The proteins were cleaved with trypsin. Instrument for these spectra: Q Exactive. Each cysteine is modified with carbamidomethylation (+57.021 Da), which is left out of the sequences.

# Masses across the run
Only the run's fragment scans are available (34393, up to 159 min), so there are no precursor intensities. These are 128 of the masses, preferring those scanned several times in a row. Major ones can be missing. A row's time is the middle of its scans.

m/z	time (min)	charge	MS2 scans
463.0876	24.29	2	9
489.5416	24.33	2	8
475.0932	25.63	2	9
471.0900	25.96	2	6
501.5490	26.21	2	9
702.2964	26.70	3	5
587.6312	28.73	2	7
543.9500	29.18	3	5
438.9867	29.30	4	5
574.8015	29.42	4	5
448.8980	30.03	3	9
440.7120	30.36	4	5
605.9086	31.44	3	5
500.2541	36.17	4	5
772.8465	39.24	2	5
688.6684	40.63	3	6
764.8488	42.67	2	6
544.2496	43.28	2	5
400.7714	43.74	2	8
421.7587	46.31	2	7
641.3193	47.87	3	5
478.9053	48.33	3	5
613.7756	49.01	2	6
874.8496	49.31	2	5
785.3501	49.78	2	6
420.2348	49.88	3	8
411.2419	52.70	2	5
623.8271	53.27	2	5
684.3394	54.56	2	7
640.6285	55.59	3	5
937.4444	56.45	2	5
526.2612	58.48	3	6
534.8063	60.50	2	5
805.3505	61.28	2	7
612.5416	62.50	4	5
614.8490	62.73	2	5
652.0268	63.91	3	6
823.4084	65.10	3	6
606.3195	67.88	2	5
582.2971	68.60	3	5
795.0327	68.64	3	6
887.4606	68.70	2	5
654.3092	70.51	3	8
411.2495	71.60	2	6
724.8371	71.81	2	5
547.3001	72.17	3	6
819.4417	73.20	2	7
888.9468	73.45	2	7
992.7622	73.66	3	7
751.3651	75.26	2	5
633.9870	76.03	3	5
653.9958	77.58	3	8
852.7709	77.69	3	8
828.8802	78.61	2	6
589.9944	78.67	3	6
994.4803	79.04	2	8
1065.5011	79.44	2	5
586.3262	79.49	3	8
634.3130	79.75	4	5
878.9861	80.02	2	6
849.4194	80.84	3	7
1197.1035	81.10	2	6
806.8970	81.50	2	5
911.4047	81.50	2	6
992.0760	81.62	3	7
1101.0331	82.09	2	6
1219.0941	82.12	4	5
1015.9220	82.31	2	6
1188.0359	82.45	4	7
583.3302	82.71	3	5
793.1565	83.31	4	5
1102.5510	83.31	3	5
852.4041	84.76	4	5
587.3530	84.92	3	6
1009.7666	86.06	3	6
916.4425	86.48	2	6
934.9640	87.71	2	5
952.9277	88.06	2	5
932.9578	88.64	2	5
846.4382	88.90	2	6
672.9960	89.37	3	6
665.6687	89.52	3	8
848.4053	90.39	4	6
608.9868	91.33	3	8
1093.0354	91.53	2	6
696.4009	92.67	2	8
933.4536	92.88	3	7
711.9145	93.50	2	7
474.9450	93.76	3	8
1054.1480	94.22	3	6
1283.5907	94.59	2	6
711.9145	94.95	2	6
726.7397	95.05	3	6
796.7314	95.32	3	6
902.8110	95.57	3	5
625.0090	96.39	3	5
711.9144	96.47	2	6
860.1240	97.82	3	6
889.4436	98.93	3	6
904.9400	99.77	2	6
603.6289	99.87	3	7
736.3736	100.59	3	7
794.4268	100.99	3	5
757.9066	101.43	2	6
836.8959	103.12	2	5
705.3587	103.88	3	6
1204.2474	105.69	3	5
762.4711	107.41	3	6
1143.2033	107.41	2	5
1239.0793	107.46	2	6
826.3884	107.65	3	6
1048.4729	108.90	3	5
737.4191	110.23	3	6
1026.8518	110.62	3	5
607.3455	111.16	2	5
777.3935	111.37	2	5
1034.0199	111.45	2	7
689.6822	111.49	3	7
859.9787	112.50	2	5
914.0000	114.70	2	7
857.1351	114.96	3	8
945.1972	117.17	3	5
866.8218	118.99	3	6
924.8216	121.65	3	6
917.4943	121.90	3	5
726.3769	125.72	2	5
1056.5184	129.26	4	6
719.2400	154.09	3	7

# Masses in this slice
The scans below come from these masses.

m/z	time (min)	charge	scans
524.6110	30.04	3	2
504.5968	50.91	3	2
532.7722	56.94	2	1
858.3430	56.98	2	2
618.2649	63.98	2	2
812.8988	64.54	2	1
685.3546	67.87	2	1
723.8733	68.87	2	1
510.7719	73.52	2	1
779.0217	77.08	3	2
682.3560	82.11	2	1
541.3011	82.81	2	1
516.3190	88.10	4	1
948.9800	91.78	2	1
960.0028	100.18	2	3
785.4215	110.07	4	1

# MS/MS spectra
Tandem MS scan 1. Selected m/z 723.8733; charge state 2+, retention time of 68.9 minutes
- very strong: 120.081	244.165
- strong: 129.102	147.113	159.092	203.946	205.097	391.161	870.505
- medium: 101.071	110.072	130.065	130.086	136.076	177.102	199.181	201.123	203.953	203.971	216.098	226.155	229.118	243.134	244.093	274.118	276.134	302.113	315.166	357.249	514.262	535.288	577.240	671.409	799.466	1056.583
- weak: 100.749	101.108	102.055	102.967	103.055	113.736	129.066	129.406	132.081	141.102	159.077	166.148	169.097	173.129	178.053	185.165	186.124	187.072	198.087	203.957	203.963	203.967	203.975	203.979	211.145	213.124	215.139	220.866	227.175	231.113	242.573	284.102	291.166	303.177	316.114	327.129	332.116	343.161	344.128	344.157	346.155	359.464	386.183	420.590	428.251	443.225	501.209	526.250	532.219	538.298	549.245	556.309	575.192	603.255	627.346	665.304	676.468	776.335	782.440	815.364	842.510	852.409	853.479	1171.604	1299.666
Peak annotations:
101.071 → Q immonium
101.108 → K immonium
120.081 → F immonium
129.066 → internal GA
129.102 → y1-H2O+
130.086 → y1-NH3+
147.113 → y1+
159.077 → internal AD-CO
159.092 → W immonium
177.102 → a2+
187.072 → internal AD
198.087 → internal QS-H2O
205.097 → b2+
211.145 → internal IP
216.098 → internal QS
226.155 → y2-H2O+
244.093 → internal GAD
244.165 → y2+
274.118 → internal DW-CO
276.134 → b3+
302.113 → internal DW
315.166 → internal SQV
344.157 → internal QSQ
357.249 → y3+
386.183 → internal WAQ
391.161 → b4+
428.251 → internal SQVI
443.225 → internal QSQV
501.209 → internal DWAQ
549.245 → a5+
577.240 → b5+
671.409 → y6+
776.335 → b7+
782.440 → y7-NH3+
799.466 → y7+
853.479 → y8-NH3+
870.505 → y8+
1056.583 → y9+
1171.604 → y10+
1299.666 → y12+
Likeliest peptide: FGADWAQSQVIPK - 99%

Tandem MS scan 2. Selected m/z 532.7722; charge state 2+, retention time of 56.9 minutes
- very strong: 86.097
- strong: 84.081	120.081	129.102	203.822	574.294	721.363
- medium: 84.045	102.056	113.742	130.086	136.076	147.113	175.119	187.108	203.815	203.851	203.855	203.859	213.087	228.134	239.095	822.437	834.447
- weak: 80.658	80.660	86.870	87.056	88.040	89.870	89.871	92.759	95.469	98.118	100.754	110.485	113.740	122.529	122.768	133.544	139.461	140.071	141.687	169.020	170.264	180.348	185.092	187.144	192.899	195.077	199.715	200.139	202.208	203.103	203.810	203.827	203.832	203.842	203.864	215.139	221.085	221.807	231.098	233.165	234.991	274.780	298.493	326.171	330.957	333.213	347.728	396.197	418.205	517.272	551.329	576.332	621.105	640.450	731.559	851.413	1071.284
Peak annotations: nothing assigned
Likeliest peptide: unknown

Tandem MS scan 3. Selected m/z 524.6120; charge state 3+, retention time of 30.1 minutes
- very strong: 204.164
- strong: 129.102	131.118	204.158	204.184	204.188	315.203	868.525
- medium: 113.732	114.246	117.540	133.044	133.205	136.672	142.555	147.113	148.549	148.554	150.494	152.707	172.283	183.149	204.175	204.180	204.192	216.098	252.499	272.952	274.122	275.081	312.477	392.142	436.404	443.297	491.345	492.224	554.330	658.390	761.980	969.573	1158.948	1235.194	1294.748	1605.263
Peak annotations:
129.102 → y1-H2O+
133.044 → C(cam) immonium
147.113 → y1+
274.122 → b2+
315.203 → y3+
443.297 → y4+
554.330 → y5-NH3+
658.390 → y6+
868.525 → y8+
969.573 → y9+
Likeliest peptide: ICNSQTPLSQKPAK - 99%

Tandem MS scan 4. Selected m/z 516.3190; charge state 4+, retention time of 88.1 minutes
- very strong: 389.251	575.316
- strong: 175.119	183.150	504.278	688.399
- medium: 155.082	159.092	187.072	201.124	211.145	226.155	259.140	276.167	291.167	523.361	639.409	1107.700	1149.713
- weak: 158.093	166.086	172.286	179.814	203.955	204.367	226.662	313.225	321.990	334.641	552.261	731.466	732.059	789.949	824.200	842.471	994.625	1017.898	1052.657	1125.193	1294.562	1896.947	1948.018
Peak annotations:
155.082 → internal PG
158.093 → y1-NH3+
175.119 → y1+
183.150 → internal PI-CO
187.072 → internal AD
211.145 → internal PI
226.155 → b2+
259.140 → y2-NH3+
276.167 → y2+
389.251 → y3+
504.278 → y4+
575.316 → y5+
639.409 → b12++
688.399 → y6+
842.471 → y8+
994.625 → b9+
1107.700 → b10+
Likeliest peptide: KPGFIRPVVLLGPIADITR - 99%

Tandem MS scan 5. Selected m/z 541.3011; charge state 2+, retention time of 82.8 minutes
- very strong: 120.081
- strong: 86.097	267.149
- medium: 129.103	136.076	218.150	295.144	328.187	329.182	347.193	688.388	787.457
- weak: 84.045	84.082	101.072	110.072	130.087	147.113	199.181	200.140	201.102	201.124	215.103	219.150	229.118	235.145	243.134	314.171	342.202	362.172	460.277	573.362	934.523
Peak annotations:
84.045 → E-H2O immonium
84.082 → K-NH3 immonium
86.097 → L/I immonium
120.081 → F immonium
129.103 → y1-H2O+
130.087 → y1-NH3+
147.113 → y1+
200.140 → y2-H2O+
201.124 → y2-NH3+
215.103 → internal VD
218.150 → y2+
229.118 → internal DL
243.134 → internal IE
267.149 → a2+
295.144 → b2+
314.171 → internal IEA
328.187 → internal VDL
329.182 → y3-H2O+
342.202 → internal DLI
347.193 → y3+
362.172 → internal FVD
460.277 → y4+
573.362 → y5+
688.388 → y6+
787.457 → y7+
934.523 → y8+
Likeliest peptide: FFVDLIEAK - 99%

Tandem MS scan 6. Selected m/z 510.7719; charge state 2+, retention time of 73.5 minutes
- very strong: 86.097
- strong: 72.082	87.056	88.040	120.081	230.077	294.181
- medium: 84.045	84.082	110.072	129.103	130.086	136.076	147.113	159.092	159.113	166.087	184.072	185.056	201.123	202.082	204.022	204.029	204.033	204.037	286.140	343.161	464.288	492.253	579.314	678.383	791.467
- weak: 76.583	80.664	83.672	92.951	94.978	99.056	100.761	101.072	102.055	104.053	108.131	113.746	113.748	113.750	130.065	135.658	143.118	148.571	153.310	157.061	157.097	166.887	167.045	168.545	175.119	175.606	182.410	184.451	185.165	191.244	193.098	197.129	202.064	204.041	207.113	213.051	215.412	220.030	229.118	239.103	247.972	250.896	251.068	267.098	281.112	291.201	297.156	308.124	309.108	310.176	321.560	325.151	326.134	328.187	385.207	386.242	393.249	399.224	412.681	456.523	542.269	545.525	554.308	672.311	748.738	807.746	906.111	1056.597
Peak annotations:
72.082 → V immonium
84.082 → K-NH3 immonium
86.097 → L/I immonium
87.056 → a1+
88.040 → D immonium
120.081 → F immonium
129.103 → y1-H2O+
130.086 → y1-NH3+
147.113 → y1+
201.123 → internal DL-CO
202.082 → a2+
213.051 → b2-NH3+
229.118 → internal DL
230.077 → b2+
286.140 → internal VDA
294.181 → y2+
325.151 → b3-H2O+
326.134 → b3-NH3+
328.187 → internal DLV
343.161 → b3+
385.207 → internal VDAV
393.249 → y3+
399.224 → internal LVDA
464.288 → y4+
579.314 → y5+
678.383 → y6+
791.467 → y7+
Likeliest peptide: NDLVDAVFK - 99%

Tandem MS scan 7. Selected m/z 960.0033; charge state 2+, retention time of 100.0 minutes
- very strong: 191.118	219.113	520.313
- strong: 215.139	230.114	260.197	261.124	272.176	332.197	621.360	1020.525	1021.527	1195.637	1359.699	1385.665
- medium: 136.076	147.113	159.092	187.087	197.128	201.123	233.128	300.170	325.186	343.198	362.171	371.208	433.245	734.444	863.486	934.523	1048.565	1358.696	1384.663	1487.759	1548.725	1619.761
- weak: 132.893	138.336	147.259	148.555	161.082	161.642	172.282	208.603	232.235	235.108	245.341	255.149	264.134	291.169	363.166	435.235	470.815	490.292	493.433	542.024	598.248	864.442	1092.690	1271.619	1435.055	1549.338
Peak annotations:
136.076 → Y immonium
147.113 → y1+
191.118 → a2+
197.128 → internal LT-H2O
215.139 → internal LT
219.113 → b2+
230.114 → internal TQ
233.128 → internal PY-CO
260.197 → y2+
261.124 → internal PY
325.186 → internal LTQ-H2O
332.197 → b3+
343.198 → internal LTQ
362.171 → internal TPY
433.245 → b4+
520.313 → y4+
621.360 → y5+
734.444 → y6+
863.486 → y7+
934.523 → y8+
1048.565 → y9+
1195.637 → y10+
1358.696 → y11+
1359.699 → y11+ isotope
Likeliest peptide: AFLTQYFNAELTPYIK - 99%

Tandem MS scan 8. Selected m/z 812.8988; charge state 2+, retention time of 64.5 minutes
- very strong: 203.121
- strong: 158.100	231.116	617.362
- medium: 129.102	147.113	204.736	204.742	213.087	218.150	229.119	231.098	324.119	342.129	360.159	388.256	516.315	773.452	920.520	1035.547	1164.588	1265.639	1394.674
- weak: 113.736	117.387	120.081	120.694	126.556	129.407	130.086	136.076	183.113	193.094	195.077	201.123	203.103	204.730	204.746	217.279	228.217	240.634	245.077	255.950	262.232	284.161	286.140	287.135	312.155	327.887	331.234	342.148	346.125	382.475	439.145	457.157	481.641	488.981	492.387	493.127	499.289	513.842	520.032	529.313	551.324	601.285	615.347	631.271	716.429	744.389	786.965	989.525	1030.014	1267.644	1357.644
Peak annotations:
120.081 → F immonium
129.102 → y1-H2O+
130.086 → y1-NH3+
147.113 → y1+
201.123 → y2-NH3+
203.103 → internal ET-CO
203.121 → a2+
213.087 → internal ET-H2O
218.150 → y2+
229.119 → internal VE
231.098 → internal ET
231.116 → b2+
245.077 → internal ED
287.135 → internal TQG
331.234 → y3+
342.148 → b3-H2O+
346.125 → internal TED
360.159 → b3+
388.256 → y4+
499.289 → y5-NH3+
516.315 → y5+
617.362 → y6+
716.429 → y7+
773.452 → y8+
920.520 → y9+
1035.547 → y10+
1164.588 → y11+
1265.639 → y12+
1394.674 → y13+
Likeliest peptide: MVETEDFGVTQGLAK - 99%

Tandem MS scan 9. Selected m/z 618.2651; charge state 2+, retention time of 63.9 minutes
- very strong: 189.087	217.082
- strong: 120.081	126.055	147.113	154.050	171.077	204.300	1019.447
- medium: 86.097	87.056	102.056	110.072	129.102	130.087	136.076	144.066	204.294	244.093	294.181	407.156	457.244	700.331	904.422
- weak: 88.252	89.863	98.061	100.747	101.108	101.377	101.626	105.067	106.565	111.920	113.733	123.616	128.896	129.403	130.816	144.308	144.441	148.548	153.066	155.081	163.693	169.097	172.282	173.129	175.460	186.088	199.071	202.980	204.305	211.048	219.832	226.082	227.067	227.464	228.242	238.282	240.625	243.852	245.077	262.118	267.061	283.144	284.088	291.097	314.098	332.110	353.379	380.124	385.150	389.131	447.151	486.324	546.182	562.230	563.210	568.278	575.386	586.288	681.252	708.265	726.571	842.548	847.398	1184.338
Peak annotations:
87.056 → N immonium
101.108 → K immonium
102.056 → E immonium
120.081 → F immonium
129.102 → y1-H2O+
130.087 → y1-NH3+
136.076 → Y immonium
147.113 → y1+
189.087 → a2+
199.071 → b2-H2O+
217.082 → b2+
226.082 → internal NE-H2O
227.067 → internal ED-H2O
244.093 → internal NE
245.077 → internal ED
262.118 → internal FN
294.181 → y2+
314.098 → b3-H2O+
332.110 → b3+
389.131 → b4+
407.156 → internal NEY
457.244 → y3+
568.278 → y4-H2O+
586.288 → y4+
700.331 → y5+
847.398 → y6+
904.422 → y7+
1019.447 → y8+
Likeliest peptide: SEDGFNEYFK - 99%

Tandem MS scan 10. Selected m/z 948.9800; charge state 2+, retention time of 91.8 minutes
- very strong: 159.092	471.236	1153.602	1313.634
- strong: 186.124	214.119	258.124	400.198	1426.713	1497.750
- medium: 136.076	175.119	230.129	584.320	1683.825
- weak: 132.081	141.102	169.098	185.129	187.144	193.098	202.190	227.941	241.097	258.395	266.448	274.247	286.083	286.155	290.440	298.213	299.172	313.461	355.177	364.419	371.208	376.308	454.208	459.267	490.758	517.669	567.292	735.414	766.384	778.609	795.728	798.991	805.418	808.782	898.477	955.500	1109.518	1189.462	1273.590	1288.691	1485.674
Peak annotations:
136.076 → Y immonium
159.092 → W immonium
175.119 → y1+
185.129 → internal AL
186.124 → a2+
214.119 → b2+
230.129 → internal WA-CO
258.124 → internal WA
286.155 → internal VW
371.208 → internal WAL
400.198 → b3+
454.208 → b4-NH3+
459.267 → y4+
471.236 → b4+
567.292 → b5-NH3+
584.320 → b5+
735.414 → y6+
898.477 → y7+
955.500 → y8+
1153.602 → y10+
1313.634 → y11+
1426.713 → y12+
1497.750 → y13+
1683.825 → y14+
Likeliest peptide: NVWALCPTGYYLNGLR - 99%

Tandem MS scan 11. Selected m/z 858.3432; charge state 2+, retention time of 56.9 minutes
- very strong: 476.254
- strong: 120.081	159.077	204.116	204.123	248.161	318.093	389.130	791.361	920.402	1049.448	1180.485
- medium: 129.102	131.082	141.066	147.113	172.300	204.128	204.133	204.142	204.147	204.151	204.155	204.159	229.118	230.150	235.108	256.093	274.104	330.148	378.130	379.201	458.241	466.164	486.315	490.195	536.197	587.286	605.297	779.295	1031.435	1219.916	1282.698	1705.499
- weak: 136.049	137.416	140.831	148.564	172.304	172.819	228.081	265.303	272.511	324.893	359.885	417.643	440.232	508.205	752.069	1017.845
Peak annotations:
120.081 → F immonium
129.102 → y1-H2O+
131.082 → a2+
141.066 → b2-H2O+
147.113 → y1+
159.077 → b2+
230.150 → y2-H2O+
248.161 → y2+
256.093 → b3-H2O+
274.104 → b3+
318.093 → internal SDD
330.148 → internal PMT
378.130 → internal DDF
379.201 → y3+
389.130 → b4+
458.241 → y4-H2O+
476.254 → y4+
508.205 → a5+
536.197 → b5+
587.286 → y5-H2O+
605.297 → y5+
791.361 → y7+
920.402 → y8+
1031.435 → y9-H2O+
1049.448 → y9+
1180.485 → y10+
Likeliest peptide: ASDDFMEEGEEPMTK - 99%

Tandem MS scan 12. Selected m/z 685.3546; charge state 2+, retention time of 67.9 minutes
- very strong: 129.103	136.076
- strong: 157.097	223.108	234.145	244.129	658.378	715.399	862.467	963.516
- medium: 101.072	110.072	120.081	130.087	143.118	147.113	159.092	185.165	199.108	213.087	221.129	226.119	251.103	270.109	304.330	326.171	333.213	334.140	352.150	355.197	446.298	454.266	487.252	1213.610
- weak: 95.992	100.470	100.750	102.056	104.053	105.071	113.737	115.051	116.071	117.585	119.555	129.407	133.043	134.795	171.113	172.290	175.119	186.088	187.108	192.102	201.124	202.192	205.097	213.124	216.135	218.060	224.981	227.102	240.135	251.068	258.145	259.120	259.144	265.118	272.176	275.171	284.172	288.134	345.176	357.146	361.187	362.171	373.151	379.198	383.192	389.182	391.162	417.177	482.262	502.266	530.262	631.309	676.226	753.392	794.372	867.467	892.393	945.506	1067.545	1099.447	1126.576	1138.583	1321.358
Peak annotations:
120.081 → F immonium
129.103 → a2+
130.087 → y1-NH3+
136.076 → Y immonium
147.113 → y1+
157.097 → b2+
187.108 → internal VS
205.097 → internal FG
213.087 → internal PD
216.135 → a3+
223.108 → internal SY-CO
226.119 → b3-H2O+
234.145 → y2+
244.129 → b3+
251.103 → internal SY
265.118 → internal YT
270.109 → internal GPD
326.171 → internal PDI
333.213 → y3+
334.140 → internal SYT-H2O
352.150 → internal SYT
383.192 → internal GPDI
389.182 → b4-H2O+
417.177 → internal FGPD
446.298 → y4+
482.262 → y9++
658.378 → y6+
715.399 → y7+
862.467 → y8+
945.506 → y9-H2O+
963.516 → y9+
1126.576 → y10+
1213.610 → y11+
Likeliest peptide: GVSYTFGPDIVSK - 99%

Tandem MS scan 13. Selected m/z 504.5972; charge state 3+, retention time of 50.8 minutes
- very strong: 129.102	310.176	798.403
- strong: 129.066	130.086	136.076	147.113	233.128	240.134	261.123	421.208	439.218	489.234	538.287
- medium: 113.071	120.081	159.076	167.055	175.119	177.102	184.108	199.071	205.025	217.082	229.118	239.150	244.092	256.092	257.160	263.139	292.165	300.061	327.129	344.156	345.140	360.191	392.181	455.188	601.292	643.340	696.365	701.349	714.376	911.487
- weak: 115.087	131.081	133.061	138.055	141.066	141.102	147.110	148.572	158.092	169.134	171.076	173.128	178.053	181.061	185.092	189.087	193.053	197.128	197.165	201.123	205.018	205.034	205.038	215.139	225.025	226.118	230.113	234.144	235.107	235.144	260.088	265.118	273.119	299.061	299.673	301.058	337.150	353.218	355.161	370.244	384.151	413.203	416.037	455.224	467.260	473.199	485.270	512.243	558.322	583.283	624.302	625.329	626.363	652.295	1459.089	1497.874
Peak annotations:
129.066 → b2+
129.102 → y1-H2O+
130.086 → y1-NH3+
131.081 → internal GT-CO
136.076 → Y immonium
141.066 → internal GT-H2O
147.113 → y1+
159.076 → internal GT
189.087 → internal TD-CO
199.071 → internal TD-H2O
201.123 → internal VE-CO
217.082 → internal TD
229.118 → internal VE
230.113 → b3+
233.128 → internal PY-CO
235.144 → internal YV-CO
244.092 → internal DQ
257.160 → internal QK
261.123 → internal PY
263.139 → internal YV
292.165 → y2-H2O+
310.176 → y2+
327.129 → b4-H2O+
345.140 → b4+
360.191 → internal PYV
370.244 → internal QKL
392.181 → internal YVE
421.208 → y3-H2O+
439.218 → y3+
455.188 → b5-H2O+
473.199 → b5+
485.270 → internal DQKL
489.234 → internal PYVE
538.287 → y4+
583.283 → b6-H2O+
601.292 → b6+
652.295 → internal PYVEY
696.365 → b7-H2O+
701.349 → y5+
714.376 → b7+
798.403 → y6+
911.487 → y7+
Likeliest peptide: AGTDQKLPYVEYK - 99%

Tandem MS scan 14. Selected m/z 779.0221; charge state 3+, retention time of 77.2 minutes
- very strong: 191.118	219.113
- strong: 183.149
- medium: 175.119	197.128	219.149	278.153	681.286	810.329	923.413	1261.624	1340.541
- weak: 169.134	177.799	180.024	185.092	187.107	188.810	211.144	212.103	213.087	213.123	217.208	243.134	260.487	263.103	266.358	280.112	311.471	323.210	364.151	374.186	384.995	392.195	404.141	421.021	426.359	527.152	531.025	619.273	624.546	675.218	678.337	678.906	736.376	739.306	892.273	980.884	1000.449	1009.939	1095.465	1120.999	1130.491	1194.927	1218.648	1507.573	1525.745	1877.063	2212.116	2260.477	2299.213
Peak annotations:
169.134 → internal VP-CO
183.149 → internal PI-CO
191.118 → a2+
197.128 → internal VP
211.144 → internal PI
219.113 → b2+
243.134 → internal LE
278.153 → y2+
374.186 → y3-H2O+
392.195 → y3+
404.141 → internal SSDN
678.337 → internal PISGWH
681.286 → y6+
739.306 → y13++
810.329 → y7+
923.413 → y8+
1340.541 → y12+
Likeliest peptide: AFVPISGWHGDNMLESSDNMK - 90%

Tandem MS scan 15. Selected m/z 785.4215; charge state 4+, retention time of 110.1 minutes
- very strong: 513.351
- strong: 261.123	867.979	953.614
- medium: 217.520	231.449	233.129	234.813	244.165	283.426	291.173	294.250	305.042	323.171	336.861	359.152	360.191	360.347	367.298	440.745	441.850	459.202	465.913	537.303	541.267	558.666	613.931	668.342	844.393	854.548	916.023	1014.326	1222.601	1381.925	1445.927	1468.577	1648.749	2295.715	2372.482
Peak annotations:
244.165 → y2+
459.202 → b5+
513.351 → y4+
668.342 → b7-NH3+
854.548 → y7+
867.979 → y16++
953.614 → y8+
Likeliest peptide: AMANALLEAGYSLVSGGTDNHLVLLDLRPK - 60%

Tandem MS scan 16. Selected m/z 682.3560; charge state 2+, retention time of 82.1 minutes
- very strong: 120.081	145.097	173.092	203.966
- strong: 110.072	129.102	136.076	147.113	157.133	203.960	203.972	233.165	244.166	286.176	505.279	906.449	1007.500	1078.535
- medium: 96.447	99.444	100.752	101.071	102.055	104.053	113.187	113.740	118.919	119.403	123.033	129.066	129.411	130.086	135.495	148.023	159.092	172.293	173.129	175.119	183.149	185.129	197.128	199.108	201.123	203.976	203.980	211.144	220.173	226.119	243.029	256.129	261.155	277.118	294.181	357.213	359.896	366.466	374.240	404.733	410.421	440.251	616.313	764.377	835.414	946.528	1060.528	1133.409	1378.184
Peak annotations:
101.071 → Q immonium
104.053 → M immonium
129.102 → y1-H2O+
130.086 → y1-NH3+
145.097 → a2+
147.113 → y1+
173.092 → b2+
261.155 → y3+
286.176 → b3+
357.213 → b4+
374.240 → y4+
440.251 → b5-H2O+
505.279 → y5+
616.313 → y6-NH3+
764.377 → y7+
835.414 → y8+
906.449 → y9+
1007.500 → y10+
1060.528 → y11-H2O+
1078.535 → y11+
Likeliest peptide: TAIATAAMQMLGGK - 99%

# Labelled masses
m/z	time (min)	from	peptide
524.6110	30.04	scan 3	ICNSQTPLSQKPAK
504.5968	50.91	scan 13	AGTDQKLPYVEYK
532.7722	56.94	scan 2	unlabelled
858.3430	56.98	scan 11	ASDDFMEEGEEPMTK
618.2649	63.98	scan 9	SEDGFNEYFK
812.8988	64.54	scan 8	MVETEDFGVTQGLAK
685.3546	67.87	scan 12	GVSYTFGPDIVSK
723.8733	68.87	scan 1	FGADWAQSQVIPK
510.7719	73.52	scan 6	NDLVDAVFK
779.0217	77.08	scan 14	AFVPISGWHGDNMLESSDNMK
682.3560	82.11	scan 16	TAIATAAMQMLGGK
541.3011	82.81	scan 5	FFVDLIEAK
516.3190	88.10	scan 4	KPGFIRPVVLLGPIADITR
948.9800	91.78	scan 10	NVWALCPTGYYLNGLR
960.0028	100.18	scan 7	AFLTQYFNAELTPYIK
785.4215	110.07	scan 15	AMANALLEAGYSLVSGGTDNHLVLLDLRPK (uncertain)